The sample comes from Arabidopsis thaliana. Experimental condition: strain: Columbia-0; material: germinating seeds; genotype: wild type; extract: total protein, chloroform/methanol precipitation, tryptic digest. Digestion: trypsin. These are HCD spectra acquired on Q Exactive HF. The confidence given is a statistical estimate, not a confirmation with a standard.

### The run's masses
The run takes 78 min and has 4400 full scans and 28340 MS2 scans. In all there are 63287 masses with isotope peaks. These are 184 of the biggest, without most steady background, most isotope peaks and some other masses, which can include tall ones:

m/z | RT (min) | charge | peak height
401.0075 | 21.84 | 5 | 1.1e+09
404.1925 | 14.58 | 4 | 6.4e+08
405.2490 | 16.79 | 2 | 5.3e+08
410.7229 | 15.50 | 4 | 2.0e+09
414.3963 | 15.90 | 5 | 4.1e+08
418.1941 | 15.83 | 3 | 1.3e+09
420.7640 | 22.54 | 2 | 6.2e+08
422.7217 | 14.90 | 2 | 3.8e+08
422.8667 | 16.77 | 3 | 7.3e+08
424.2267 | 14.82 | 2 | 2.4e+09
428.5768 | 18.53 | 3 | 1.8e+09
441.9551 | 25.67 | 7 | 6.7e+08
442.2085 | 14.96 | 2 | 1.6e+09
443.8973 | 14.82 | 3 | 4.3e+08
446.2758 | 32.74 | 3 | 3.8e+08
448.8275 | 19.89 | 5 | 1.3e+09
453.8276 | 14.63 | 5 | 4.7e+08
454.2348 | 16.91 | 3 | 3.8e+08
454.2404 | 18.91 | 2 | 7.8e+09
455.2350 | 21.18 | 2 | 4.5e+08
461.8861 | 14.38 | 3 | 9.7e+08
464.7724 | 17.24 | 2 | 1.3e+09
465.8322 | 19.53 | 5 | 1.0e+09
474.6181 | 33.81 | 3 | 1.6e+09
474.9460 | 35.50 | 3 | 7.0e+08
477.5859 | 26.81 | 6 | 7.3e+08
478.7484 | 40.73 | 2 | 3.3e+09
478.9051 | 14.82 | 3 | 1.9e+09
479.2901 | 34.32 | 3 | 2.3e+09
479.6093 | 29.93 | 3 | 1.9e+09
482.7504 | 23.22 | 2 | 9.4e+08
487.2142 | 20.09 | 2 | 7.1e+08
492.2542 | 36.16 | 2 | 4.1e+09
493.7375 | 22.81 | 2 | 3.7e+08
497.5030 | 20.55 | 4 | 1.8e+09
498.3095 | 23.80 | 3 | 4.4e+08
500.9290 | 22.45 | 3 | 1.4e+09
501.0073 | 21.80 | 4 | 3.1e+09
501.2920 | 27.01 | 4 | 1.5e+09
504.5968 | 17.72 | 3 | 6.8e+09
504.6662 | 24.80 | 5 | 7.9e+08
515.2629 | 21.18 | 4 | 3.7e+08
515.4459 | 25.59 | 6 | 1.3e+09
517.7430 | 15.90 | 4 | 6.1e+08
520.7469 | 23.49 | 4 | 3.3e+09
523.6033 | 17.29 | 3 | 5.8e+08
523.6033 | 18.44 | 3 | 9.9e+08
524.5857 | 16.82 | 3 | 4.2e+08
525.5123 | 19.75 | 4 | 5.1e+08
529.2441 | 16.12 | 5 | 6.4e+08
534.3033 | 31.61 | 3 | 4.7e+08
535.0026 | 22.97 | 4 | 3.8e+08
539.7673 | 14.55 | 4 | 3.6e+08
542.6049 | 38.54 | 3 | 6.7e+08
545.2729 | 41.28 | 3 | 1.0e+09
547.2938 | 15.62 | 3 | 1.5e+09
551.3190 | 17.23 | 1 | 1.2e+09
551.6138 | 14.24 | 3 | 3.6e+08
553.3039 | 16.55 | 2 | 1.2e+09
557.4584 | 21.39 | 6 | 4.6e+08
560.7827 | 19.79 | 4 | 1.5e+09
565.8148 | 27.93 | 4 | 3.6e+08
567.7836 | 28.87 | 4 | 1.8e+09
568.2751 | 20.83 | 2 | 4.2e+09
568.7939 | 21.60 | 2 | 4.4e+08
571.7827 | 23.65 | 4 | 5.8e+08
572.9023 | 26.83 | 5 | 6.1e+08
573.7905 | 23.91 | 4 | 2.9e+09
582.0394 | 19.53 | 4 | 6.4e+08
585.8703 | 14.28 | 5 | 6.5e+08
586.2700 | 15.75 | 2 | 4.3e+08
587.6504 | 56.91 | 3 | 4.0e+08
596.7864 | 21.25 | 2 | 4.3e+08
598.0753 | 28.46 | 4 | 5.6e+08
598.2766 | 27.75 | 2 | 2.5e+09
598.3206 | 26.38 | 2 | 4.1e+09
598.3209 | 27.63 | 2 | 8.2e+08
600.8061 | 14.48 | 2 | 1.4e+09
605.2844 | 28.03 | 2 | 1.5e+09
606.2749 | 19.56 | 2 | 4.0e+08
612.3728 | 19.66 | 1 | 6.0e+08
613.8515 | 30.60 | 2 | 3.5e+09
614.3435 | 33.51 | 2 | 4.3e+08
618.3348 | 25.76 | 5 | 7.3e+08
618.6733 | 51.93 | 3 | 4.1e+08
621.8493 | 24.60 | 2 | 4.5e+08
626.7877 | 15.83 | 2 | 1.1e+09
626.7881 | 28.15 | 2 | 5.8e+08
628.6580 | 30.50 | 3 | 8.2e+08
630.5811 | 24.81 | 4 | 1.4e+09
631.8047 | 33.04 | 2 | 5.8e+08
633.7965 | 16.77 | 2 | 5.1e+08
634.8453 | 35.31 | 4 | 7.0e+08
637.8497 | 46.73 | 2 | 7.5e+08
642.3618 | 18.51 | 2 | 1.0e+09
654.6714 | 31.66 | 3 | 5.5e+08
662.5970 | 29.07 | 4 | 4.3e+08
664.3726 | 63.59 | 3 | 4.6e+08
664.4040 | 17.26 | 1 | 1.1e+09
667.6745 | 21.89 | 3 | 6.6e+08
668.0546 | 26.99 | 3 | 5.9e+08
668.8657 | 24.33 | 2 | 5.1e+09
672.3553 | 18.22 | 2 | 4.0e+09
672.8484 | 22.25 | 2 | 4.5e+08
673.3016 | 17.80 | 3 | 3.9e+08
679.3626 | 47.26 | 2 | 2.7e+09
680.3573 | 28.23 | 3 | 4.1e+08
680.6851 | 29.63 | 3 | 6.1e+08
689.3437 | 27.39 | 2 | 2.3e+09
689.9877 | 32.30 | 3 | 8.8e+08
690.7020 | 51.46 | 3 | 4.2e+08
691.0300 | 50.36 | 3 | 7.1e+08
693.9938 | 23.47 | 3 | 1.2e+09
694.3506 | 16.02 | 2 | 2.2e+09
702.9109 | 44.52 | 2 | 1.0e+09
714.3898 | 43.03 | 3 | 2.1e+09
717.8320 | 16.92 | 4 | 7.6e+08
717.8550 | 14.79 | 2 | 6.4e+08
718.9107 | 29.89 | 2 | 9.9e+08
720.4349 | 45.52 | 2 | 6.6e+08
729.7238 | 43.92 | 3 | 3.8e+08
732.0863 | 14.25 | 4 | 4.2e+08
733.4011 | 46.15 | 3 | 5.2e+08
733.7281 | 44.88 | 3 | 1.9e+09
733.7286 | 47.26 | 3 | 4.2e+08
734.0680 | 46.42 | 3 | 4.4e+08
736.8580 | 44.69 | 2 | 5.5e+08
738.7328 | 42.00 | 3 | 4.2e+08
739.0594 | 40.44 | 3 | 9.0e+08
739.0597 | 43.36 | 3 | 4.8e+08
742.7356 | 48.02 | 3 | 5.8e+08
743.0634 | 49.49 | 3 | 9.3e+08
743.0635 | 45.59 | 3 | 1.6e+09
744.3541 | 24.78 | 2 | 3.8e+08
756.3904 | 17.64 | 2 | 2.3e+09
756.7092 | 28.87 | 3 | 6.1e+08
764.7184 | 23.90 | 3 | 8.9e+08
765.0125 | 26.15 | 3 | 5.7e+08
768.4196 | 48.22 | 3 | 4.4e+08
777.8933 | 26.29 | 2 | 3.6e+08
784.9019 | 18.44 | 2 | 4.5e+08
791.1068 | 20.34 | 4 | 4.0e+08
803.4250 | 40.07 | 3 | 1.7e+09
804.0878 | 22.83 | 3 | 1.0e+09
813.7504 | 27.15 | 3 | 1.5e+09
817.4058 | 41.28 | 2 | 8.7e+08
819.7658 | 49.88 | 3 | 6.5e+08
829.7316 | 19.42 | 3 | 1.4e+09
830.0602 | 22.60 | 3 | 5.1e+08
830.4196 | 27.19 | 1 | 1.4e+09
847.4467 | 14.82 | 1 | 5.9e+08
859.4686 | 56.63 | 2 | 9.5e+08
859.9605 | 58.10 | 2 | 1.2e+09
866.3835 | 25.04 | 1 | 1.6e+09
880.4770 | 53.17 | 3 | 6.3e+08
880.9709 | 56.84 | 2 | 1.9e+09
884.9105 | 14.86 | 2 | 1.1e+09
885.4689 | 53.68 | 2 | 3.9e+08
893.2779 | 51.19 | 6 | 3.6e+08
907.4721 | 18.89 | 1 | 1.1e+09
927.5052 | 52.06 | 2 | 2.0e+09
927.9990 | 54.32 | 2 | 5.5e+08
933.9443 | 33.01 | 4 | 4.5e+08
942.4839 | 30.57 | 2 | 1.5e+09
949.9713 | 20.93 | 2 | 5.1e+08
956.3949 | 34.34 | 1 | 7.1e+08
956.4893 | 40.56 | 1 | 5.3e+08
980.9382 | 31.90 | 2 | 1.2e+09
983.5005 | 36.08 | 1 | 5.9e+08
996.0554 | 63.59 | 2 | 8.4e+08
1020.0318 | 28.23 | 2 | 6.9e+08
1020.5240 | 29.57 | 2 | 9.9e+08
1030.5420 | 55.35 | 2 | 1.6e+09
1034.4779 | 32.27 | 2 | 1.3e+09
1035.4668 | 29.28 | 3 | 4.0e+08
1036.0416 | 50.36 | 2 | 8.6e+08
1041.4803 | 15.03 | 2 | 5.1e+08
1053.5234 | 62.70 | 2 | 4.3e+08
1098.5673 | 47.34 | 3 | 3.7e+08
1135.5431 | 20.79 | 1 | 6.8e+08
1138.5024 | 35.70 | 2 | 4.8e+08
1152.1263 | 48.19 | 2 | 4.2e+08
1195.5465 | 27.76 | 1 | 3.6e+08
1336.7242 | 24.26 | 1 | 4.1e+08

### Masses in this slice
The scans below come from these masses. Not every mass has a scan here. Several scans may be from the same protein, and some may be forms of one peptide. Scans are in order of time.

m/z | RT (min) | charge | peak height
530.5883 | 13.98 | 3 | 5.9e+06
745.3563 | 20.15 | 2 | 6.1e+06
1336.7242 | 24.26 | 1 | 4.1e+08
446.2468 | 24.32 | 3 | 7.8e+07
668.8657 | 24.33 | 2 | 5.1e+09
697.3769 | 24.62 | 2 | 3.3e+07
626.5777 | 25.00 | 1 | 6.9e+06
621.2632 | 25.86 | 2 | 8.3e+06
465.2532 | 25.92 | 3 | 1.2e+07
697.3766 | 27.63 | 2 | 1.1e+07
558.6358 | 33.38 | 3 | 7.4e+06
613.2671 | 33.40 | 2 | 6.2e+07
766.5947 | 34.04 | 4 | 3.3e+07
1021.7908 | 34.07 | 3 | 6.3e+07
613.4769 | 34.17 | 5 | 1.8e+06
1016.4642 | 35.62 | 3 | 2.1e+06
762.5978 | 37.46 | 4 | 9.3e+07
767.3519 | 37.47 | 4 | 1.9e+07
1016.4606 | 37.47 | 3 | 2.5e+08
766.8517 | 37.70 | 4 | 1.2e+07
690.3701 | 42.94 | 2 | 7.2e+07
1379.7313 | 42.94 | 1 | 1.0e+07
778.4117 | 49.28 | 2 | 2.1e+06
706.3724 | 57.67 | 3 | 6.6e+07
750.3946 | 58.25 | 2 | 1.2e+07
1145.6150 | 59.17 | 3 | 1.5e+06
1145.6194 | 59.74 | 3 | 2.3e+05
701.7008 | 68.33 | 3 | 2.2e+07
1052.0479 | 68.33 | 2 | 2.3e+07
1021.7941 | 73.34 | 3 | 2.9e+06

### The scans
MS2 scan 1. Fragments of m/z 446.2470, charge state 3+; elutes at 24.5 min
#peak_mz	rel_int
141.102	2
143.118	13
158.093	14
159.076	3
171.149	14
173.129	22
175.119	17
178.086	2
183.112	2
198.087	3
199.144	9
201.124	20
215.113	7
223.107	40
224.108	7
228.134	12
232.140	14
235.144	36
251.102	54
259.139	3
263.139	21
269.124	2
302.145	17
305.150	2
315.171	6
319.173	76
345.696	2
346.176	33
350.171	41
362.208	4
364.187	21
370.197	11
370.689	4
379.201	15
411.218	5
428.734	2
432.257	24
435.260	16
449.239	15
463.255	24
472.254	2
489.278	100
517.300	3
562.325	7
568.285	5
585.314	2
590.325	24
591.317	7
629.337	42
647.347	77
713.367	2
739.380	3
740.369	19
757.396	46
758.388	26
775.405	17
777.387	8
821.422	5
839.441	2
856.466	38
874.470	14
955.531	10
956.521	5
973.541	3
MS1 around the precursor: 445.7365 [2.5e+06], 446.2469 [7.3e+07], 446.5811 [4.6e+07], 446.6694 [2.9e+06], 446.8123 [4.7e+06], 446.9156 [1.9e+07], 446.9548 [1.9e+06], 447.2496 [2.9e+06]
Sequence: ISYVVQGTGISGR
Reliability: secure, 99%
Could also be: none
Fragment annotation:
y1	175.119
y2	232.140
y3	319.173
y4	432.257
y5	489.278
y6	590.325
y7	647.347
y8	775.405
y9	874.470
y10	973.541
b2	201.124
b3	364.187
b4	463.255
b5	562.325
y1-NH3	158.093
y2-NH3	215.113
y3-NH3	302.145
y5-NH3	472.254
y7-H2O	629.337
y7-H2O²⁺	315.171
y8-H2O	757.396
y8-H2O²⁺	379.201
y9-H2O	856.466
y9-H2O²⁺	428.734
y10-H2O	955.531
y10-NH3	956.521
b2-H2O	183.112
b3-H2O	346.176
a2	173.129
a4	435.260
GT internal	159.076
VV-CO internal	171.149
VV internal	199.144
SY-CO internal	223.107
VQ internal	228.134
YV-CO internal	235.144
SY internal	251.102
YV internal	263.139
SYV internal	350.171
YVV internal	362.208
SYVV internal	449.239

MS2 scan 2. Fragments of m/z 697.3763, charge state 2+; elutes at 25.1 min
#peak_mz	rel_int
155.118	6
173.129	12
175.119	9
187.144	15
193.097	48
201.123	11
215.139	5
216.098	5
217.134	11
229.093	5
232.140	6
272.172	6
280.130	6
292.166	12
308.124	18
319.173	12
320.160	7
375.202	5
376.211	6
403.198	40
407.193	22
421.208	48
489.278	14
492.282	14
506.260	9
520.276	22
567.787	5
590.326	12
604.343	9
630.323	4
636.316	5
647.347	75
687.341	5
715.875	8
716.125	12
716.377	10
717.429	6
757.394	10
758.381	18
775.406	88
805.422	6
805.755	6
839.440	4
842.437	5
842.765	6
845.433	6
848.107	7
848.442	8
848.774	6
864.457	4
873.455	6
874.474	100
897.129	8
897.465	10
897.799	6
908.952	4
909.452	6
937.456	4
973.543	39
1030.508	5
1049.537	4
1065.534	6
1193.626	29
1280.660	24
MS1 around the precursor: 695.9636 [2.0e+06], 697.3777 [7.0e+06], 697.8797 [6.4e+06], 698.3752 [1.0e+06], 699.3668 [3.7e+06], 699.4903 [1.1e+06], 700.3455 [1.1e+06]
Sequence: not identified

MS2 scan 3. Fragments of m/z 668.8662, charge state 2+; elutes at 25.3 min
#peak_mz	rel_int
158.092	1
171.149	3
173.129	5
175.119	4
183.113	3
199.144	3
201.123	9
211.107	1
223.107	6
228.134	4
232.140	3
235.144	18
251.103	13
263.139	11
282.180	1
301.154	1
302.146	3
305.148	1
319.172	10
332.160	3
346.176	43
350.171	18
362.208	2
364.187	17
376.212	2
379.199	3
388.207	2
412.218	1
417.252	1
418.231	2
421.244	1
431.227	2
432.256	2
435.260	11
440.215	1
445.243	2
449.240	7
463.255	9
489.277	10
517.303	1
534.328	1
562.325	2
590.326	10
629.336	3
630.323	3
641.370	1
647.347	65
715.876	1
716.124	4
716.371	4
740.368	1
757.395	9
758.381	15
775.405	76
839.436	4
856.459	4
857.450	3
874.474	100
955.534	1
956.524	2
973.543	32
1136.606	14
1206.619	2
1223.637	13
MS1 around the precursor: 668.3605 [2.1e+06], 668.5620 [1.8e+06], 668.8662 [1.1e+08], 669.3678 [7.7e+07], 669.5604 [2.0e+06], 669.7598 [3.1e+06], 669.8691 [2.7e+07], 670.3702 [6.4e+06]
Same neutral mass as scan 1, at another charge. Recurring here: that scan's y3, y4, y5, y6, y7, y8, y9 and y10.
Sequence: ISYVVQGTGISGR
Reliability: secure, 99%
Could also be: none
Fragment annotation:
y1	175.119
y2	232.140
y3	319.172
y4	432.256
y5	489.277
y6	590.326
y7	647.347
y8	775.405
y8²⁺	388.207
y9	874.474
y10	973.543
y11	1136.606
y12	1223.637
b2	201.123
b3	364.187
b4	463.255
b5	562.325
y1-NH3	158.092
y3-NH3	302.146
y7-H2O	629.336
y7-NH3	630.323
y8-H2O	757.395
y8-NH3	758.381
y8-H2O²⁺	379.199
y9-H2O	856.459
y9-NH3	857.450
y10-H2O	955.534
y10-NH3	956.524
y12-NH3	1206.619
b2-H2O	183.113
b3-H2O	346.176
b4-H2O	445.243
a2	173.129
a4	435.260
a5	534.328
VV-CO internal	171.149
VV internal	199.144
SY-CO internal	223.107
VQ internal	228.134
YV-CO internal	235.144
SY internal	251.103
YV internal	263.139
SYV-H2O internal	332.160
SYV internal	350.171
YVV internal	362.208
SYVV internal	449.240

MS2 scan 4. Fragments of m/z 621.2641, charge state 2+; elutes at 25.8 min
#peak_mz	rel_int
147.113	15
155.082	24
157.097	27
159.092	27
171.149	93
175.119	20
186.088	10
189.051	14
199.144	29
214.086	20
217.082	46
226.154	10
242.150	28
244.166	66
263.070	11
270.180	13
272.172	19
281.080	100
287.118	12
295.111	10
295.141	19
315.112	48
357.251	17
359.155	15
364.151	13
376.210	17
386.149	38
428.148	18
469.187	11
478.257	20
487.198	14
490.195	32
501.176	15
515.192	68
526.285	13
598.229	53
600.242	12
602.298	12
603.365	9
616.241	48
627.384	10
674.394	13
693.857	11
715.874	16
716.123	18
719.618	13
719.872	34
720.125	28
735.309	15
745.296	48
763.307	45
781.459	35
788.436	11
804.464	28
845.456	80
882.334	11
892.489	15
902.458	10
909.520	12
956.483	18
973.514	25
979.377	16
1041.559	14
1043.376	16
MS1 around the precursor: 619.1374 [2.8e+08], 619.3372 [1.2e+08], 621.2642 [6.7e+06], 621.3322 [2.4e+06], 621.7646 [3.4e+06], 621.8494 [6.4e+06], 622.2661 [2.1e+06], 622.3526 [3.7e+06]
Sequence: VVPGC[Carbamidomethyl]AETFM[Oxidation]D
Reliability: uncertain, 45%
Could also be: none
Fragment annotation:
y2	281.080
y3	428.148
y9	1043.376
b2	199.144
y2-CH4SO	217.082
y2-H2O	263.070
y3-CH4SO	364.151
y8-CH4SO	882.334
y9-CH4SO	979.377
a2	171.149

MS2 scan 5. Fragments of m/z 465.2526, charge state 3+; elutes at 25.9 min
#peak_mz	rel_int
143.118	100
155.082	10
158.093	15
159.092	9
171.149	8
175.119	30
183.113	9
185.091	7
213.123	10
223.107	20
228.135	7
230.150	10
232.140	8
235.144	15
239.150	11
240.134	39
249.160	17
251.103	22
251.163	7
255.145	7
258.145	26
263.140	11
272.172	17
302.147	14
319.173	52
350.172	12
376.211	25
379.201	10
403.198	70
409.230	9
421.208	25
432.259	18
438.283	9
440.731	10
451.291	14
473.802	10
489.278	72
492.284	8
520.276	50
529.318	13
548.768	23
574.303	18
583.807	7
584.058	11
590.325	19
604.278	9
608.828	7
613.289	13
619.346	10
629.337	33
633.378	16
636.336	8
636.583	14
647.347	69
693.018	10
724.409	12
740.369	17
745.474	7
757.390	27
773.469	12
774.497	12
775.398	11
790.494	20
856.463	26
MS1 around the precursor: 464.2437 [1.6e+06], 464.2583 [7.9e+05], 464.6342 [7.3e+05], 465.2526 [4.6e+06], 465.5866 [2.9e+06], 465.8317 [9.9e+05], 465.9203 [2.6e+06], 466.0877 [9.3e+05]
Against scan 1, this peptide measures about 57.02 Da heavier. Shared peaks include scan 1's y1, y2, y3, y4, y5, y6, y7 and y8. Moved by the same mass: scan 1's b2 to 258.145, b3 to 421.208, b4 to 520.276, b5 to 619.346.
Sequence: [Carbamidomethyl]-ISYVVQGTGISGR
Reliability: favoured, 75%
Could also be: none
Fragment annotation:
y1	175.119
y2	232.140
y3	319.173
y4	432.259
y5	489.278
y6	590.325
y7	647.347
y8	775.398
b2	258.145
b3	421.208
b4	520.276
b5	619.346
y1-NH3	158.093
y3-NH3	302.147
y7-H2O	629.337
y8-H2O	757.390
y8-H2O²⁺	379.201
y9-H2O	856.463
b2-H2O	240.134
b3-H2O	403.198
a1	143.118
a2	230.150
a4	492.284
SY-CO internal	223.107
VQ internal	228.135
YV-CO internal	235.144
SY internal	251.103
YV internal	263.140
SYV internal	350.172

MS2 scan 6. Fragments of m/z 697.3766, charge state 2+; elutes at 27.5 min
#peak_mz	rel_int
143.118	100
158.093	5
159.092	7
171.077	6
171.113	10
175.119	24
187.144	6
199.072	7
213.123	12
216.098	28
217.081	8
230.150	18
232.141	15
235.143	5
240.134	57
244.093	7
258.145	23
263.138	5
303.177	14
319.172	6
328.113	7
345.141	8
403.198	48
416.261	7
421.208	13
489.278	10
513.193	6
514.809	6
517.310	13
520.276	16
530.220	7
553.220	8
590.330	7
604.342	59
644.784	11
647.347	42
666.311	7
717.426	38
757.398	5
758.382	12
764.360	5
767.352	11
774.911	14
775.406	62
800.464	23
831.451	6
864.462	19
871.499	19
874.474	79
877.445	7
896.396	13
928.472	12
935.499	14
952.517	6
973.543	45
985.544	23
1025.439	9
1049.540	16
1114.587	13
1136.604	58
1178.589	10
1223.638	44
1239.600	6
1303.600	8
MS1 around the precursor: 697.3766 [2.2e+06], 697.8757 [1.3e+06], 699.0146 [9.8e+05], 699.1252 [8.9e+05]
Against scan 1, this peptide measures about 57.02 Da heavier. The peaks in common include that scan's y2, y3, y5, y6, y7, y8, y9 and y10. Shifted by that mass: that scan's b2 to 258.145, b3 to 421.208, b4 to 520.276.
Sequence: [Carbamidomethyl]-ISYVVQGTGISGR
Reliability: probable, 85%
Could also be: none
Fragment annotation:
y1	175.119
y2	232.141
y3	319.172
y5	489.278
y6	590.330
y7	647.347
y8	775.406
y9	874.474
y10	973.543
y11	1136.604
y12	1223.638
b1	171.113
b2	258.145
b3	421.208
b4	520.276
y1-NH3	158.093
y8-H2O	757.398
y8-NH3	758.382
b2-H2O	240.134
b3-H2O	403.198
a1	143.118
a2	230.150
GTG internal	216.098
YV-CO internal	235.143
YV internal	263.138

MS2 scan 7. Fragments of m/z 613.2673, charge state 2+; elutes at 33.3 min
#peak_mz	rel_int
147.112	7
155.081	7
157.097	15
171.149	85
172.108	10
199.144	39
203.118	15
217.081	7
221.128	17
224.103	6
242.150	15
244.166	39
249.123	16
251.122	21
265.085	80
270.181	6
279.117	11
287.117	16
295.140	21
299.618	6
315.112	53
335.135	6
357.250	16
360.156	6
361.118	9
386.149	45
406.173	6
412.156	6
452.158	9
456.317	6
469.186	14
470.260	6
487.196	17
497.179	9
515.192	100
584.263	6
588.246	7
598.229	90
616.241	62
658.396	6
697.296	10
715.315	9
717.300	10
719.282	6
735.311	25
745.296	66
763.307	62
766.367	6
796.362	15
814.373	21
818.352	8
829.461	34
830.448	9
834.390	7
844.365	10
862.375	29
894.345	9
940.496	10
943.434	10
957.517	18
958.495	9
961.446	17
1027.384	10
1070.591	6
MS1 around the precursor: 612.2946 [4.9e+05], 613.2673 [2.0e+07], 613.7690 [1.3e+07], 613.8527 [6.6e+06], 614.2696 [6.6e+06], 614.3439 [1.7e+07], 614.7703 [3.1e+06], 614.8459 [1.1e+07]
Sequence: VVPGC[Carbamidomethyl]AETFMD
Reliability: uncertain, 50%
Could also be: none
Fragment annotation:
y2	265.085
y3	412.156
y9	1027.384
b2	199.144
b8	814.373
b9	961.446
b8-H2O	796.362
b9-H2O	943.434
a2	171.149
PGC[Carbamidomethyl] internal	315.112
C[Carbamidomethyl]AE internal	361.118
PGC[Carbamidomethyl]A internal	386.149
PGC[Carbamidomethyl]AE internal	515.192
PGC[Carbamidomethyl]AET internal	616.241

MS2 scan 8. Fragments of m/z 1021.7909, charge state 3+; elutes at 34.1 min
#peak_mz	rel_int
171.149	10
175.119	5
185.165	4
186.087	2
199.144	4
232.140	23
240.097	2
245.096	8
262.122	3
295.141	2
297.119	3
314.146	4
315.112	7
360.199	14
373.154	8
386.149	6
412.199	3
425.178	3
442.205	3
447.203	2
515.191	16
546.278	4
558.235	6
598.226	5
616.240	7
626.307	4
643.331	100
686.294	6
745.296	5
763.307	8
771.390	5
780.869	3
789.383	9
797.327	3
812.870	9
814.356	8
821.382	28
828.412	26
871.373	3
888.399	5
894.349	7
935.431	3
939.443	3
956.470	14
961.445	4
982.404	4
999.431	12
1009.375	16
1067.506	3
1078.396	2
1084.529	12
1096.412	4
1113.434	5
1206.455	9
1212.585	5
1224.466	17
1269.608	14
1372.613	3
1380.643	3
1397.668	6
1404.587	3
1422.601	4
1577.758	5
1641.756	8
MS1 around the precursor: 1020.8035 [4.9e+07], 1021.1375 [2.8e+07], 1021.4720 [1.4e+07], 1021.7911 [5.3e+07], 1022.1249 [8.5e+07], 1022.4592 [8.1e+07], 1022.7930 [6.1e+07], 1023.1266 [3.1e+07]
Sequence: VVPGC[Carbamidomethyl]AETFMDSQPM[Oxidation]QGQQQGQPWQGR
Reliability: secure, 98%
Could also be: none
Fragment annotation:
y1	175.119
y2	232.140
y3	360.199
y4	546.278
y5	643.331
y6	771.390
y7	828.412
y8	956.470
y9	1084.529
y10	1212.585
y11	1269.608
y12	1397.668
y14	1641.756
y14²⁺	821.382
b2	199.144
b9	961.445
b13	1422.601
y5-NH3	626.307
y8-NH3	939.443
y9-NH3	1067.506
y12-NH3	1380.643
y14-CH4SO	1577.758
y14-CH4SO²⁺	789.383
y14-NH3²⁺	812.870
b13-H2O	1404.587
a2	171.149
QG internal	186.087
PM[Oxidation] internal	245.096
QGQ internal	314.146
PGC[Carbamidomethyl] internal	315.112
QPM[Oxidation] internal	373.154
PGC[Carbamidomethyl]A internal	386.149
QPW internal	412.199
QGQQ internal	442.205
PGC[Carbamidomethyl]AE internal	515.191
PM[Oxidation]QGQ internal	558.235
PGC[Carbamidomethyl]AET internal	616.240
PM[Oxidation]QGQQ internal	686.294

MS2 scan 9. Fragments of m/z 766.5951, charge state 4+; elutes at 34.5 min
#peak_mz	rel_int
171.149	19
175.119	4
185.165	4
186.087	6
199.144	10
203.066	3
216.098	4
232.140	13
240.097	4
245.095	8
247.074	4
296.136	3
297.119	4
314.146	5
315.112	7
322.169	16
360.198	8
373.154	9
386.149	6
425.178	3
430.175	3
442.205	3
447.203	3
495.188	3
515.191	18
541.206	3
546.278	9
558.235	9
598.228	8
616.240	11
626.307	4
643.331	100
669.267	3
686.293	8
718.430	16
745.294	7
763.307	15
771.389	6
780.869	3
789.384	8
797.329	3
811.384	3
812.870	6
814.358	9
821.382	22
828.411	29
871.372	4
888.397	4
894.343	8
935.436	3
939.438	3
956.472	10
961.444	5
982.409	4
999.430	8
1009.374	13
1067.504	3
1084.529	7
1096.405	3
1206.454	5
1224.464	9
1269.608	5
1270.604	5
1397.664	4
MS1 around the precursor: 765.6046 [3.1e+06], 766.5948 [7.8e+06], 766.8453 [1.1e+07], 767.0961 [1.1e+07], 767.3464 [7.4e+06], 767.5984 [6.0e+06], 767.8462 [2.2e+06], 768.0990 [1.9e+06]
The same neutral mass as scan 8, at another charge and at about the same time. The peaks in common include scan 8's y5, y6, y7, y8, y9, y11, y12 and y14²⁺.
Sequence: VVPGC[Carbamidomethyl]AETFMDSQPM[Oxidation]QGQQQGQPWQGR
Reliability: probable, 95%
Could also be: none
Fragment annotation:
y1	175.119
y2	232.140
y3	360.198
y4	546.278
y5	643.331
y5²⁺	322.169
y6	771.389
y7	828.411
y8	956.472
y9	1084.529
y11	1269.608
y12	1397.664
y14²⁺	821.382
b2	199.144
b9	961.444
y5-NH3	626.307
y7-NH3	811.384
y8-NH3	939.438
y9-NH3	1067.504
y14-CH4SO²⁺	789.384
y14-NH3²⁺	812.870
a2	171.149
QG internal	186.087
DS internal	203.066
SQ internal	216.098
PM[Oxidation] internal	245.095
MD internal	247.074
QGQ internal	314.146
PGC[Carbamidomethyl] internal	315.112
QPM[Oxidation] internal	373.154
PGC[Carbamidomethyl]A internal	386.149
PM[Oxidation]QG internal	430.175
QGQQ internal	442.205
TFMD internal	495.188
PGC[Carbamidomethyl]AE internal	515.191
PM[Oxidation]QGQ internal	558.235
PGC[Carbamidomethyl]AET internal	616.240
PM[Oxidation]QGQQ internal	686.293
y11 iso1	1270.604

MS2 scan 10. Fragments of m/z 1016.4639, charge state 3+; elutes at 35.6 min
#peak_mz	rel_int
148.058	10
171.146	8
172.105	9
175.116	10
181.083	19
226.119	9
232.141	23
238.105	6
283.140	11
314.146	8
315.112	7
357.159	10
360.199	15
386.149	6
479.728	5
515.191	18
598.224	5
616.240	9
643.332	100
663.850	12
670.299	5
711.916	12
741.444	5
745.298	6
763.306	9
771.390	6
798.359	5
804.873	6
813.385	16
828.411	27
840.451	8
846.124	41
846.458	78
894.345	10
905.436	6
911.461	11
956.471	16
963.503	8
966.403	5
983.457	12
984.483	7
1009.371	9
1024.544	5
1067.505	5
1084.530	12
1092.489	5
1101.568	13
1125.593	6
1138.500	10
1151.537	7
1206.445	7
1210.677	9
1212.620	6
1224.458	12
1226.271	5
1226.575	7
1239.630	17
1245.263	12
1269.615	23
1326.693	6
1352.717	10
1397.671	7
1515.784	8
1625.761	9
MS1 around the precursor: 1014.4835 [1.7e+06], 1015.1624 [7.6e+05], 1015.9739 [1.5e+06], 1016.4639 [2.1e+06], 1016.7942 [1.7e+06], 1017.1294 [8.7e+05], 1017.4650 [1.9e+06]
Relative to scan 8, this peptide measures about 15.98 Da lighter. The peaks in common include scan 8's y3, y5, y6, y7, y8, y9, y11 and y12. Shifted by that mass, divided by the ion's charge: scan 8's y14 to 1625.761, y14²⁺ to 813.385.
Sequence: VVPGC[Carbamidomethyl]AETFMDSQPMQGQQQGQPWQGR
Reliability: probable, 90%
Could also be: none
Fragment annotation:
y2	232.141
y3	360.199
y5	643.332
y6	771.390
y7	828.411
y8	956.471
y9	1084.530
y11	1269.615
y12	1397.671
y14	1625.761
y14²⁺	813.385
b10	1092.489
y9-NH3	1067.505
y14-NH3²⁺	804.873
a2	171.146
GQP internal	283.140
QGQ internal	314.146
PGC[Carbamidomethyl] internal	315.112
QPM internal	357.159
PGC[Carbamidomethyl]A internal	386.149
PGC[Carbamidomethyl]AE internal	515.191
PGC[Carbamidomethyl]AET internal	616.240
PMQGQQ internal	670.299
Likely interfering peptide: TNDNAYINTLSGQTSYLR (2+, m/z 1015.99): y8 911.461, y9 1024.544, y10 1125.593, y11 1239.630, y12 1352.717, y13 1515.784

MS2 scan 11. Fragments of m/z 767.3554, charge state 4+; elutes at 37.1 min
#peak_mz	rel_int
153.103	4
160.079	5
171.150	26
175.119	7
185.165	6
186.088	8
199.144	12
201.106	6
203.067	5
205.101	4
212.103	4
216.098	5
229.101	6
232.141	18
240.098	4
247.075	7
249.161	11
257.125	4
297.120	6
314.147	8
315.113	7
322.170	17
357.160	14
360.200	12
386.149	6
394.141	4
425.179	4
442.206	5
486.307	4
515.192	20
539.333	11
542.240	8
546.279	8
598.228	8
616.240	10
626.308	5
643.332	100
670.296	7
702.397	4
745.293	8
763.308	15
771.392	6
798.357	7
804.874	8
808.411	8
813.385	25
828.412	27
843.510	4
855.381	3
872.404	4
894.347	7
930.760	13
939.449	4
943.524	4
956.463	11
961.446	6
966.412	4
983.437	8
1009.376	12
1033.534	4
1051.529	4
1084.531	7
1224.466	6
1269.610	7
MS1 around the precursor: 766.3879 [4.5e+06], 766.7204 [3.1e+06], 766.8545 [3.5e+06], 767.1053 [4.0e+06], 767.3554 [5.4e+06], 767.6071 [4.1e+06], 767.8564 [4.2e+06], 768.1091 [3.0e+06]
Sequence: VVPGC[Carbamidomethyl]AETFM[Oxidation]DSQPMQGQQQGQPWQGR via the M+3 peak
Reliability: favoured, 80%
Could also be: none
Fragment annotation:
y1	175.119
y2	232.141
y3	360.200
y4	546.279
y5	643.332
y5²⁺	322.170
y6	771.392
y7	828.412
y8	956.463
y9	1084.531
y11	1269.610
y14²⁺	813.385
b2	199.144
b9	961.446
y5-NH3	626.308
y8-NH3	939.449
y14-NH3²⁺	804.874
a2	171.150
QG internal	186.088
PM-CO internal	201.106
DS internal	203.067
SQ internal	216.098
PM internal	229.101
QQ internal	257.125
QGQ internal	314.147
PGC[Carbamidomethyl] internal	315.113
QPM internal	357.160
PGC[Carbamidomethyl]A internal	386.149
QGQQ internal	442.206
PGC[Carbamidomethyl]AE internal	515.192
PMQGQ internal	542.240
PGC[Carbamidomethyl]AET internal	616.240
PMQGQQ internal	670.296

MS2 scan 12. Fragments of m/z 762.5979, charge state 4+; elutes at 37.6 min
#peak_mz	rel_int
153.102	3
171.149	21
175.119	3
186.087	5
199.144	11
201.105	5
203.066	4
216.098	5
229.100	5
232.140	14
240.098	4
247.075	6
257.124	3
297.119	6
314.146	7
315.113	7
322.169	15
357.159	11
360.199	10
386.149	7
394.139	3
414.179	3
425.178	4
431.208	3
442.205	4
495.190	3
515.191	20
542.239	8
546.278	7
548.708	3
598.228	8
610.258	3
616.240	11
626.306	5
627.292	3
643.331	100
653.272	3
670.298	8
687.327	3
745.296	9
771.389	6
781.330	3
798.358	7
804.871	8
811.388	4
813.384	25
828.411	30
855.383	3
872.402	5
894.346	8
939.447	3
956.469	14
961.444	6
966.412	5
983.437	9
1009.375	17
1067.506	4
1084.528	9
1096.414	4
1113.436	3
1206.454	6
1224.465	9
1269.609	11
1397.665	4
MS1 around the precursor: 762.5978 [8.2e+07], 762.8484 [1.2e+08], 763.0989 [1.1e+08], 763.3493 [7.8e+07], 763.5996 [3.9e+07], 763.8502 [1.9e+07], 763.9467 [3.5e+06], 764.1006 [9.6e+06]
Same neutral mass as scan 10, at another charge, but 2 min later. Recurring here: scan 10's y5, y6, y7, y8, y9, y11, y12 and y14²⁺.
Sequence: VVPGC[Carbamidomethyl]AETFMDSQPMQGQQQGQPWQGR
Reliability: secure, 99%
Could also be: none
Fragment annotation:
y1	175.119
y2	232.140
y3	360.199
y4	546.278
y5	643.331
y5²⁺	322.169
y6	771.389
y7	828.411
y8	956.469
y9	1084.528
y11	1269.609
y12	1397.665
y14²⁺	813.384
b2	199.144
b9	961.444
y5-NH3	626.306
y7-NH3	811.388
y8-NH3	939.447
y9-NH3	1067.506
y14-NH3²⁺	804.871
a2	171.149
QG internal	186.087
PM-CO internal	201.105
DS internal	203.066
SQ internal	216.098
PM internal	229.100
MD internal	247.075
QQ internal	257.124
QGQ internal	314.146
PGC[Carbamidomethyl] internal	315.113
QPM internal	357.159
PGC[Carbamidomethyl]A internal	386.149
VPGC[Carbamidomethyl] internal	414.179
QGQQ internal	442.205
TFMD internal	495.190
PGC[Carbamidomethyl]AE internal	515.191
PMQGQ internal	542.239
PGC[Carbamidomethyl]AET internal	616.240
PMQGQQ internal	670.298

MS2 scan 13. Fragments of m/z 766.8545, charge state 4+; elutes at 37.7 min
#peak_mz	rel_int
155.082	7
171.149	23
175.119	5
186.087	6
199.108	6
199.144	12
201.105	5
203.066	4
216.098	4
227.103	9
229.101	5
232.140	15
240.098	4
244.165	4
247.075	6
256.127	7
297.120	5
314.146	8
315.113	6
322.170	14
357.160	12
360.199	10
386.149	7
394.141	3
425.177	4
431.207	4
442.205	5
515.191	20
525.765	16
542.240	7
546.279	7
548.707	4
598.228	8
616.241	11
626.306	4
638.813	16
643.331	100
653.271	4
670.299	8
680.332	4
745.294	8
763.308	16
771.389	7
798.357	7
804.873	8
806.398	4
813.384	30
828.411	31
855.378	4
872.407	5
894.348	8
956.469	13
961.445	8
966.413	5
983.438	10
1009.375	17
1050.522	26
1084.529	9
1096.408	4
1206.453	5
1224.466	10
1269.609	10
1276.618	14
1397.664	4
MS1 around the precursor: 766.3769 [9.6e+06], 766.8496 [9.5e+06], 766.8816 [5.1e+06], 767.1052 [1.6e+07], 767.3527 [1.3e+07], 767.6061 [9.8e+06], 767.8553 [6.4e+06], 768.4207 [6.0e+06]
Sequence: VVPGC[Carbamidomethyl]AETFM[Oxidation]DSQPMQGQQQGQPWQGR via the M+1 peak
Reliability: favoured, 80%
Could also be: none
Fragment annotation:
y1	175.119
y2	232.140
y3	360.199
y4	546.279
y5	643.331
y5²⁺	322.170
y6	771.389
y7	828.411
y8	956.469
y9	1084.529
y11	1269.609
y12	1397.664
y14²⁺	813.384
b2	199.144
b9	961.445
y5-NH3	626.306
y14-NH3²⁺	804.873
a2	171.149
PG internal	155.082
QG internal	186.087
PM-CO internal	201.105
DS internal	203.066
SQ internal	216.098
PM internal	229.101
QGQ internal	314.146
PGC[Carbamidomethyl] internal	315.113
QPM internal	357.160
PGC[Carbamidomethyl]A internal	386.149
QGQQ internal	442.205
PGC[Carbamidomethyl]AE internal	515.191
PMQGQ internal	542.240
PGC[Carbamidomethyl]AET internal	616.241
PMQGQQ internal	670.299

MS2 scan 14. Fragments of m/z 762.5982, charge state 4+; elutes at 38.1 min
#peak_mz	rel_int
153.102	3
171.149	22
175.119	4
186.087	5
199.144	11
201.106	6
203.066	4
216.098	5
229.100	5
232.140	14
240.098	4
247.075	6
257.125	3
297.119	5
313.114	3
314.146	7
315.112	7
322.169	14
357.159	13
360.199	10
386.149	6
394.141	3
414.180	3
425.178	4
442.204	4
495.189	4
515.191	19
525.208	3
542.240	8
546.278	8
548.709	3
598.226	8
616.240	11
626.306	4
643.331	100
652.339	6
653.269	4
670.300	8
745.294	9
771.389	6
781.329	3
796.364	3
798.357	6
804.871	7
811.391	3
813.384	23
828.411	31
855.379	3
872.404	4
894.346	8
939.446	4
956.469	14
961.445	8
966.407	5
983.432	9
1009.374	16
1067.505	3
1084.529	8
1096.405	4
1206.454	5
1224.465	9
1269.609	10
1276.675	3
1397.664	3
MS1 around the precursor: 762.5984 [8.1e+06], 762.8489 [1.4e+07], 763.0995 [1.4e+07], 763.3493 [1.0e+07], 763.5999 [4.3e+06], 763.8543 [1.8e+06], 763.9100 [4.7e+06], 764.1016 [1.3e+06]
The same precursor as scan 12. Recurring here: scan 12's y5²⁺, y6, y7, y8, y9, y11, y12 and y14²⁺.
Sequence: VVPGC[Carbamidomethyl]AETFMDSQPMQGQQQGQPWQGR
Reliability: secure, 99%
Could also be: none
Fragment annotation:
y1	175.119
y2	232.140
y3	360.199
y4	546.278
y5	643.331
y5²⁺	322.169
y6	771.389
y7	828.411
y8	956.469
y9	1084.529
y11	1269.609
y12	1397.664
y14²⁺	813.384
b2	199.144
b9	961.445
y5-NH3	626.306
y7-NH3	811.391
y8-NH3	939.446
y9-NH3	1067.505
y14-NH3²⁺	804.871
b8-H2O	796.364
a2	171.149
QG internal	186.087
PM-CO internal	201.106
DS internal	203.066
SQ internal	216.098
PM internal	229.100
MD internal	247.075
QQ internal	257.125
QGQ internal	314.146
PGC[Carbamidomethyl] internal	315.112
QPM internal	357.159
PGC[Carbamidomethyl]A internal	386.149
FMD internal	394.141
VPGC[Carbamidomethyl] internal	414.180
QGQQ internal	442.204
TFMD internal	495.189
PGC[Carbamidomethyl]AE internal	515.191
PMQGQ internal	542.240
PGC[Carbamidomethyl]AET internal	616.240
PMQGQQ internal	670.300

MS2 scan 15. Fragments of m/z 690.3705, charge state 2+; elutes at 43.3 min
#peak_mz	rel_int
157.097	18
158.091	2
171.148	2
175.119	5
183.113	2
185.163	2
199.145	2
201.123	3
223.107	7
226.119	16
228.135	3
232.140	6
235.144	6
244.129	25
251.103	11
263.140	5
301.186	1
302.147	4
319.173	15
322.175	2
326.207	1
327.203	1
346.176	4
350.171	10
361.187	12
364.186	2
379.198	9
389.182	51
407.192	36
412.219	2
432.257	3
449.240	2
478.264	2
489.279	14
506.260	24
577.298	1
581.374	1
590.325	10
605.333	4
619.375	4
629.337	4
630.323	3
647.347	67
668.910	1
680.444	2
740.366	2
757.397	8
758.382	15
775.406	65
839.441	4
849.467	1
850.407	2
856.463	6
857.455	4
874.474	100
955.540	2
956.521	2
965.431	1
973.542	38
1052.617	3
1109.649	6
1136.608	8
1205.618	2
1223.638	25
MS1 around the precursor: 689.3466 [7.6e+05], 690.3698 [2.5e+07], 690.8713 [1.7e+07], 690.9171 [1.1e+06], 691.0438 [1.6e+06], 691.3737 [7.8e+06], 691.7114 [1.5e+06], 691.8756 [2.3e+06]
Against scan 6, this peptide measures about 14.01 Da lighter. Recurring here: that scan's y5, y6, y7, y8, y9, y10, y11 and y12. Shifted by that mass: scan 6's b1 to 157.097, b2 to 244.129, b3 to 407.192, b4 to 506.260.
Sequence: [Carbamyl]-ISYVVQGTGISGR
Reliability: probable, 90%
Could also be: none
Fragment annotation:
y1	175.119
y2	232.140
y3	319.173
y4	432.257
y5	489.279
y6	590.325
y7	647.347
y8	775.406
y9	874.474
y10	973.542
y11	1136.608
y12	1223.638
b1	157.097
b2	244.129
b3	407.192
b4	506.260
b5	605.333
b12	1205.618
y1-NH3	158.091
y3-NH3	302.147
y7-H2O	629.337
y7-NH3	630.323
y8-H2O	757.397
y8-NH3	758.382
y9-H2O	856.463
y9-NH3	857.455
y10-H2O	955.540
y10-NH3	956.521
y10-H2O²⁺	478.264
b2-H2O	226.119
b3-H2O	389.182
a3	379.198
VV-CO internal	171.148
IS-H2O internal	183.113
VV internal	199.145
IS internal	201.123
SY-CO internal	223.107
VQ internal	228.135
YV-CO internal	235.144
SY internal	251.103
YV internal	263.140
VVQ internal	327.203
SYV internal	350.171
SYVV internal	449.240

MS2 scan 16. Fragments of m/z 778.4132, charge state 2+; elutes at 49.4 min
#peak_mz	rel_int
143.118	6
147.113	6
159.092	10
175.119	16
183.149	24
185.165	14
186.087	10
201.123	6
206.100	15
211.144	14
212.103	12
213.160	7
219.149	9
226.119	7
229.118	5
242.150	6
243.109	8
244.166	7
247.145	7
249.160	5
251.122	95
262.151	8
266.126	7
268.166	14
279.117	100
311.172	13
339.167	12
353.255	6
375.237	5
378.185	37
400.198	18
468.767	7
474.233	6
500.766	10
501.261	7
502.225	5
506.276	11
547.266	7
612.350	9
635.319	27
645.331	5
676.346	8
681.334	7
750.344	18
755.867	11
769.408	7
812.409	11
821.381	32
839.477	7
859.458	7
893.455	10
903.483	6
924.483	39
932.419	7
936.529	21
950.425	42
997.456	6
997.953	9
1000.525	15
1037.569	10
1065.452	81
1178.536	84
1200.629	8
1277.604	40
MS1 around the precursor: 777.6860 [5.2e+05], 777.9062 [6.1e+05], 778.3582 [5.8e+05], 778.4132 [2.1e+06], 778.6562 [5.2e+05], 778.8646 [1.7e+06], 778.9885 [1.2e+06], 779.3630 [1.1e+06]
Sequence: QGGLYLPTFFTSPK
Reliability: favoured, 75%
Could also be: none
Fragment annotation:
y1	147.113
y2	244.166
y8	924.483
y9	1037.569
y10	1200.629
b2	186.087
b3	243.109
b4-NH3	339.167
b5-NH3	502.225
precursor-H2O²⁺	769.408

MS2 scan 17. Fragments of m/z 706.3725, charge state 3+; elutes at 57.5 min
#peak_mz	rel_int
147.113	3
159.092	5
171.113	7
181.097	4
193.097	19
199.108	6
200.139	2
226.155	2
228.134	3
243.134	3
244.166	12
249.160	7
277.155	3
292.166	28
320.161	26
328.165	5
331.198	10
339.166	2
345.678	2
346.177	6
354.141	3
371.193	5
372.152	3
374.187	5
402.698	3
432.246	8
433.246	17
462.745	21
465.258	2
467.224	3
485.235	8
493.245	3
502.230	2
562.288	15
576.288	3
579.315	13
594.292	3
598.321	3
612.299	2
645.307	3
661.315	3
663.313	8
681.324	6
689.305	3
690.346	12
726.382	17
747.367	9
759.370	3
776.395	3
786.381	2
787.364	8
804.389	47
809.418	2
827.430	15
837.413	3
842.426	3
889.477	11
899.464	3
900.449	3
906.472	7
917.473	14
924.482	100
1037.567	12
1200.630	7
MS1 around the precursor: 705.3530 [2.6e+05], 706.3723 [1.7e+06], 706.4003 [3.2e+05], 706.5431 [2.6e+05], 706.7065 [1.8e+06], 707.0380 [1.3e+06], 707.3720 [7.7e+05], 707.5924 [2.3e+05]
Sequence: [Carbamidomethyl]-YVIEQGGLYLPTFFTSPK
Reliability: favoured, 75%
Could also be: none
Fragment annotation:
y1	147.113
y2	244.166
y3	331.198
y4	432.246
y5	579.315
y6	726.382
y7	827.430
y8	924.482
y8²⁺	462.745
y9	1037.567
y10	1200.630
b2	320.161
b3	433.246
b4	562.288
b5	690.346
b6	747.367
b7	804.389
b8	917.473
y2-H2O	226.155
y7-H2O	809.418
y8-H2O	906.472
b7-H2O	786.381
b7-NH3	787.364
b8-NH3	900.449
a1	193.097
a2	292.166
a7	776.395
a8	889.477
GL internal	171.113
PT-H2O internal	181.097
PT internal	199.108
GGL internal	228.134
IE internal	243.134
LY-CO internal	249.160
LY internal	277.155
PTF-H2O internal	328.165
PTF internal	346.177
IEQ internal	371.193
EQGG internal	372.152
PTFF internal	493.245
PTFFT internal	594.292
PTFFTS internal	681.324

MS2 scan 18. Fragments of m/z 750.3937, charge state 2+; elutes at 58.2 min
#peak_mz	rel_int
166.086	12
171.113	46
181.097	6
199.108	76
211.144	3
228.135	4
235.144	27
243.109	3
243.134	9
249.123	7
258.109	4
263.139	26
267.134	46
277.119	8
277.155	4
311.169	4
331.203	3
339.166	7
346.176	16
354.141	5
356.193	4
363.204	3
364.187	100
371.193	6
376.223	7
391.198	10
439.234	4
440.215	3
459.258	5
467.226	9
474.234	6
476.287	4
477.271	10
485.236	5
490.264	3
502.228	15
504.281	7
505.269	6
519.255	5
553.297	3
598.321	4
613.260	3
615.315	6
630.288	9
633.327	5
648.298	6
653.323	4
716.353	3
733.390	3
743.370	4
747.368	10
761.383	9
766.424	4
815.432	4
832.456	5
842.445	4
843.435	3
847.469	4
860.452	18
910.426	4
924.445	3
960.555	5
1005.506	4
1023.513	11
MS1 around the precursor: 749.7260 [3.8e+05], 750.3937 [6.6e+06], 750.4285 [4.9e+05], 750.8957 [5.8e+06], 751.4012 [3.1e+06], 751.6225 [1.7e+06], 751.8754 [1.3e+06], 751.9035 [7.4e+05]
Sequence: YVIEQGGLYLPTF
Reliability: secure, 99%
Could also be: none
Fragment annotation:
y1	166.086
y2	267.134
y3	364.187
y4	477.271
b2	263.139
b3	376.223
b4	505.269
b5	633.327
b7	747.368
b8	860.452
b9	1023.513
y2-H2O	249.123
y3-H2O	346.176
y4-H2O	459.258
b5-H2O	615.315
b8-H2O	842.445
b9-H2O	1005.506
a2	235.144
a8	832.456
GL internal	171.113
PT-H2O internal	181.097
PT internal	199.108
LP internal	211.144
GGL internal	228.135
QGG internal	243.109
IE internal	243.134
EQ internal	258.109
LY internal	277.155
QGGL internal	356.193
IEQ internal	371.193
GGLY internal	391.198

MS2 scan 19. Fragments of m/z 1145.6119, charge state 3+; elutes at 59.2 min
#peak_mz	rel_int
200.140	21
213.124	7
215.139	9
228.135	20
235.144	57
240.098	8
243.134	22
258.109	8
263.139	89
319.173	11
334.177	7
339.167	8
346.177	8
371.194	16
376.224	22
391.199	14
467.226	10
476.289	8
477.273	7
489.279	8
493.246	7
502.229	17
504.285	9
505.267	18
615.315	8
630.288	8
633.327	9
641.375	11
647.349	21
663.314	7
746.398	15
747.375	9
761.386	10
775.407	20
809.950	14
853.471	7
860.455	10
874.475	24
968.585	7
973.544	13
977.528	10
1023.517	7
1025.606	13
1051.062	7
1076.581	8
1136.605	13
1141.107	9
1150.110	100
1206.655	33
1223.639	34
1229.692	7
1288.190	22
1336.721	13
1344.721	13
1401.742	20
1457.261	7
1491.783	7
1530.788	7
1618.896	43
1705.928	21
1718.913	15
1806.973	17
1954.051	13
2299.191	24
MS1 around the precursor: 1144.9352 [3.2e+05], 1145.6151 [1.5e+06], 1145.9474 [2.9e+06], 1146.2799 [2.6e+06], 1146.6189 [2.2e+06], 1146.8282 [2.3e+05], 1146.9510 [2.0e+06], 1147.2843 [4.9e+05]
Against scan 18, this peptide measures about 1935.04 Da heavier. Recurring here: scan 18's b2, b3, b4, b5, b7, b8 and b9.
Sequence: YVIEQGGLYLPTFFTSPK[Carbamidomethyl]ISYVVQGTGISGR
Reliability: favoured, 75%
Could also be: none
Fragment annotation:
y3	319.173
y5	489.279
y7	647.349
y8	775.407
y9	874.475
y10	973.544
y12	1223.639
y13	1336.721
y15	1618.896
y15²⁺	809.950
y16	1705.928
y16²⁺	853.471
y17	1806.973
y18	1954.051
y18²⁺	977.528
y19²⁺	1051.062
y22²⁺	1206.655
y23²⁺	1288.190
y24²⁺	1344.721
y26²⁺	1401.742
b2	263.139
b3	376.224
b4	505.267
b5	633.327
b7	747.375
b8	860.455
b9	1023.517
b10	1136.605
b20	2299.191
b20²⁺	1150.110
y27-NH3²⁺	1457.261
b5-H2O	615.315
b20-H2O²⁺	1141.107
a2	235.144
a4	477.273
VQ-CO internal	200.140
IE-CO internal	215.139
VQ internal	228.135
EQ-H2O internal	240.098
IE internal	243.134
EQ internal	258.109
GLY internal	334.177
PTF internal	346.177
IEQ internal	371.194
GGLY internal	391.199
PTFF internal	493.246

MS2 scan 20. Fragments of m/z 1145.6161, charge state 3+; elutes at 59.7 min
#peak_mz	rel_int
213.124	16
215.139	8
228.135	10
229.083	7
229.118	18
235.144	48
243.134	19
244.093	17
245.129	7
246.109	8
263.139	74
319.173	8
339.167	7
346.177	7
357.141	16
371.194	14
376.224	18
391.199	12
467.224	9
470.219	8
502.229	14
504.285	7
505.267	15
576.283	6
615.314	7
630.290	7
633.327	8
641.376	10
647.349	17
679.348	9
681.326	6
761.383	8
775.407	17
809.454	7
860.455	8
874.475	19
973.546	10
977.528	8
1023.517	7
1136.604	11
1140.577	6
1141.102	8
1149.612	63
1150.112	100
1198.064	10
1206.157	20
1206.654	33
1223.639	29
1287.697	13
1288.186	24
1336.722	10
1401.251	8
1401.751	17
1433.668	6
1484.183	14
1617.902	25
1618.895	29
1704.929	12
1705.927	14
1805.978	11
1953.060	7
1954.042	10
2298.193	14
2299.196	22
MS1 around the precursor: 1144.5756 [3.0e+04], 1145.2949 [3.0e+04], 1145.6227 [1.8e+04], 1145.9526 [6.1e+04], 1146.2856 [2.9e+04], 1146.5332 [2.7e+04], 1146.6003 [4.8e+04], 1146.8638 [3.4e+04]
Relative to scan 18, the neutral mass is about 1935.05 Da heavier. The peaks in common include that scan's b2, b3, b4, b5, b8 and b9.
Sequence: YVIEQGGLYLPTFFTSPK[Carbamidomethyl]ISYVVQGTGISGR
Reliability: favoured, 75%
Could also be: none
Fragment annotation:
y3	319.173
y7	647.349
y8	775.407
y9	874.475
y10	973.546
y12	1223.639
y13	1336.722
y15	1618.895
y16	1705.927
y18	1954.042
y18²⁺	977.528
y22²⁺	1206.654
y23²⁺	1288.186
y26²⁺	1401.751
b2	263.139
b3	376.224
b4	505.267
b5	633.327
b8	860.455
b9	1023.517
b10	1136.604
b20	2299.196
b20²⁺	1150.112
b2-H2O	245.129
b5-H2O	615.314
b20-H2O²⁺	1141.102
a2	235.144
IE-CO internal	215.139
VQ internal	228.135
IE internal	243.134
PTF internal	346.177
IEQ internal	371.194
GGLY internal	391.199
PTFFTS internal	681.326

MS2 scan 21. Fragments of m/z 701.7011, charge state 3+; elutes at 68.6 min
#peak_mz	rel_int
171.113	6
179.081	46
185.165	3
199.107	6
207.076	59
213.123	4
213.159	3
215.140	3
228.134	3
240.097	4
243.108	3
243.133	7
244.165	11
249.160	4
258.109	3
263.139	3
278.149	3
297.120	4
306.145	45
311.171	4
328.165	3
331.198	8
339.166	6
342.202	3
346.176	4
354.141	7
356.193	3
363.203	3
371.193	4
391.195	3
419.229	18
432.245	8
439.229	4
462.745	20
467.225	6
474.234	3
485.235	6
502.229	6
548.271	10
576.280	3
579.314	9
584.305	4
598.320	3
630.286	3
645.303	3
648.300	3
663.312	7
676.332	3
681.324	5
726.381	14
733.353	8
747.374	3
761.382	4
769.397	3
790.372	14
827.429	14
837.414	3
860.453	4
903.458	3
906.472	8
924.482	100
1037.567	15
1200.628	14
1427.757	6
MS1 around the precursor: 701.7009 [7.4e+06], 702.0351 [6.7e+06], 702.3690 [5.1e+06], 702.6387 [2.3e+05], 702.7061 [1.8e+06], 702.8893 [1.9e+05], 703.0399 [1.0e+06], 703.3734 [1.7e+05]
Sequence: [Carbamyl]-YVIEQGGLYLPTFFTSPK
Reliability: probable, 90%
Could also be: none
Fragment annotation:
y2	244.165
y3	331.198
y4	432.245
y5	579.314
y6	726.381
y7	827.429
y8	924.482
y8²⁺	462.745
y9	1037.567
y10	1200.628
y13	1427.757
b1	207.076
b2	306.145
b3	419.229
b4	548.271
b5	676.332
b6	733.353
b7	790.372
b8	903.458
y8-H2O	906.472
a1	179.081
a2	278.149
GL internal	171.113
VI-CO internal	185.165
PT internal	199.107
VI internal	213.159
IE-CO internal	215.140
GGL internal	228.134
EQ-H2O internal	240.097
QGG internal	243.108
IE internal	243.133
EQ internal	258.109
PTF-H2O internal	328.165
VIE internal	342.202
PTF internal	346.176
QGGL internal	356.193
IEQ internal	371.193
GGLY internal	391.195
PTFFTS internal	681.324

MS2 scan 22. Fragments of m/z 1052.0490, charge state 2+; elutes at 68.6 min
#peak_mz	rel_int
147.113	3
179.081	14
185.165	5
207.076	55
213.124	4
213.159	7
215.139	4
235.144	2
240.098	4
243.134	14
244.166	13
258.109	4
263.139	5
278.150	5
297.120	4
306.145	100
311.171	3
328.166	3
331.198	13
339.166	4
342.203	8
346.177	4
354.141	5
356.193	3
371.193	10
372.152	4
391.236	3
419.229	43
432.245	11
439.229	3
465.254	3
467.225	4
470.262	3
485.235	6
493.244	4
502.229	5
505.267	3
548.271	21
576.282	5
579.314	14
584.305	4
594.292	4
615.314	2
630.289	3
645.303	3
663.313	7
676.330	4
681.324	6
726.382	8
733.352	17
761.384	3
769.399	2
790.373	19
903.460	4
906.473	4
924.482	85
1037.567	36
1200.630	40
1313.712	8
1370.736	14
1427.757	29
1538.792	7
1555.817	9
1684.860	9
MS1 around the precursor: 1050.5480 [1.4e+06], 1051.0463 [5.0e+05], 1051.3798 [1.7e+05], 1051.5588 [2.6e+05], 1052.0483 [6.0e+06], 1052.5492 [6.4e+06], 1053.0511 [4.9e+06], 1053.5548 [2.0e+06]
Same neutral mass as scan 21, at another charge and at about the same time. Shared peaks include scan 21's y3, y4, y5, y6, y8, y9, y10 and y13.
Sequence: [Carbamyl]-YVIEQGGLYLPTFFTSPK
Reliability: probable, 90%
Could also be: none
Fragment annotation:
y1	147.113
y2	244.166
y3	331.198
y4	432.245
y5	579.314
y6	726.382
y8	924.482
y9	1037.567
y10	1200.630
y11	1313.712
y12	1370.736
y13	1427.757
y14	1555.817
y15	1684.860
b1	207.076
b2	306.145
b3	419.229
b4	548.271
b5	676.330
b6	733.352
b7	790.373
b8	903.460
y8-H2O	906.473
y14-NH3	1538.792
y14-H2O²⁺	769.399
a1	179.081
a2	278.150
a3	391.236
VI-CO internal	185.165
VI internal	213.159
IE-CO internal	215.139
EQ-H2O internal	240.098
IE internal	243.134
EQ internal	258.109
PTF-H2O internal	328.166
VIE internal	342.203
PTF internal	346.177
QGGL internal	356.193
IEQ internal	371.193
EQGG internal	372.152
VIEQ internal	470.262
PTFF internal	493.244
PTFFT internal	594.292
PTFFTS internal	681.324

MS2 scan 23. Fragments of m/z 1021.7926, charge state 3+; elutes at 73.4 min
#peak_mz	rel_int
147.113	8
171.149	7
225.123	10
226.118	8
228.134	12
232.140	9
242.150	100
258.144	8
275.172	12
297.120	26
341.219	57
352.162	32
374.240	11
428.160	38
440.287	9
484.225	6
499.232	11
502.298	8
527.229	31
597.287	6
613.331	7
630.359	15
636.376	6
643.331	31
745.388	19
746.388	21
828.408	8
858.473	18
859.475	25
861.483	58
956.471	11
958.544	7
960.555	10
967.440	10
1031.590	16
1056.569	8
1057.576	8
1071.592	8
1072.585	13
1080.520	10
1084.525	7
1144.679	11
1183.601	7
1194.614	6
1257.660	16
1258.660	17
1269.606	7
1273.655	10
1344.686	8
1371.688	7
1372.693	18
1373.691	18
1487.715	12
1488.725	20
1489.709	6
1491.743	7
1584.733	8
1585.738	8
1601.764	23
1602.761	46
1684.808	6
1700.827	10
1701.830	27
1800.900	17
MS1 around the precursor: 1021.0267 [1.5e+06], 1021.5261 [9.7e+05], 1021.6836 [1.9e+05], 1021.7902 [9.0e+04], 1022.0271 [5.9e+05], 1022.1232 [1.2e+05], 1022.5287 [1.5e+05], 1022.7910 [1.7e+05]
Sequence: VVPGC[Carbamidomethyl]AETFMDSQPM[Oxidation]QGQQQGQPWQGR
Reliability: uncertain, 40%
Could also be: VVPGC[Carbamidomethyl]AETFM[Oxidation]DSQPMQGQQQGQPWQGR, outside chance, 15%
Positional isomers that this scan does not fully resolve.
Fragment annotation (best match):
y2	232.140
y5	643.331
y7	828.408
y8	956.471
y9	1084.525
y11	1269.606
a2	171.149

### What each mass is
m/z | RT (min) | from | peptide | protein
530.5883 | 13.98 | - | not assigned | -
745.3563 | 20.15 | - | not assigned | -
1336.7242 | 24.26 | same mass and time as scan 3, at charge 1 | ISYVVQGTGISGR | CRC
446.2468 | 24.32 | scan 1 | ISYVVQGTGISGR | CRC
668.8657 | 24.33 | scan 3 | ISYVVQGTGISGR | CRC
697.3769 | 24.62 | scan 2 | not assigned | -
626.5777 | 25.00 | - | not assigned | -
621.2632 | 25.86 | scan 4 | VVPGC[Carbamidomethyl]AETFM[Oxidation]D (only a guess) | CRC, if the peptide is right
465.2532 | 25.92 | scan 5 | [Carbamidomethyl]-ISYVVQGTGISGR (uncertain) | CRC, if the peptide is right
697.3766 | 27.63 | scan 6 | [Carbamidomethyl]-ISYVVQGTGISGR | CRC
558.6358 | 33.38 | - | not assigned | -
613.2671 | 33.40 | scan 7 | VVPGC[Carbamidomethyl]AETFMD (uncertain) | CRC, if the peptide is right
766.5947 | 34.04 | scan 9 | VVPGC[Carbamidomethyl]AETFMDSQPM[Oxidation]QGQQQGQPWQGR | CRC
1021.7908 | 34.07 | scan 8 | VVPGC[Carbamidomethyl]AETFMDSQPM[Oxidation]QGQQQGQPWQGR | CRC
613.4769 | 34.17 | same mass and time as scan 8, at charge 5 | VVPGC[Carbamidomethyl]AETFMDSQPM[Oxidation]QGQQQGQPWQGR | CRC
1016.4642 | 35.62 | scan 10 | VVPGC[Carbamidomethyl]AETFMDSQPMQGQQQGQPWQGR | CRC
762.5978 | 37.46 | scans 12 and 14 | VVPGC[Carbamidomethyl]AETFMDSQPMQGQQQGQPWQGR | CRC
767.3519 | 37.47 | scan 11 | VVPGC[Carbamidomethyl]AETFM[Oxidation]DSQPMQGQQQGQPWQGR via the M+3 peak (uncertain) | CRC, if the peptide is right
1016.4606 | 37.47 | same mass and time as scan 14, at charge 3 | VVPGC[Carbamidomethyl]AETFMDSQPMQGQQQGQPWQGR | CRC
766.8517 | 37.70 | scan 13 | VVPGC[Carbamidomethyl]AETFM[Oxidation]DSQPMQGQQQGQPWQGR via the M+1 peak (uncertain) | CRC, if the peptide is right
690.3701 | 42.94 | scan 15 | [Carbamyl]-ISYVVQGTGISGR | CRC
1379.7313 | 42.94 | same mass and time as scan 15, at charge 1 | [Carbamyl]-ISYVVQGTGISGR | CRC
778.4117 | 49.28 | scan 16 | QGGLYLPTFFTSPK (uncertain) | CRC, if the peptide is right
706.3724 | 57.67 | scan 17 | [Carbamidomethyl]-YVIEQGGLYLPTFFTSPK (uncertain) | CRC, if the peptide is right
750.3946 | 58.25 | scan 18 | YVIEQGGLYLPTF | CRC
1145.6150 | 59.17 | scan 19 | YVIEQGGLYLPTFFTSPK[Carbamidomethyl]ISYVVQGTGISGR (uncertain) | CRC, if the peptide is right
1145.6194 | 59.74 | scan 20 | YVIEQGGLYLPTFFTSPK[Carbamidomethyl]ISYVVQGTGISGR (uncertain) | CRC, if the peptide is right
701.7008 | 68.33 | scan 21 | [Carbamyl]-YVIEQGGLYLPTFFTSPK | CRC
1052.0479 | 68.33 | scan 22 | [Carbamyl]-YVIEQGGLYLPTFFTSPK | CRC
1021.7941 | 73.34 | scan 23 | VVPGC[Carbamidomethyl]AETFMDSQPM[Oxidation]QGQQQGQPWQGR (only a guess) | CRC, if the peptide is right

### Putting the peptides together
- Scans 1, 3, 6, 8, 9, 10, 12, 14, 15, 18, 21 and 22: 4 peptides of 12S seed storage protein CRC (CRC, Q96318). These scans cover residues 78-135 of its 524 residues. Scans 4, 5, 7, 11, 13, 16, 17, 19, 20 and 23 may belong here too.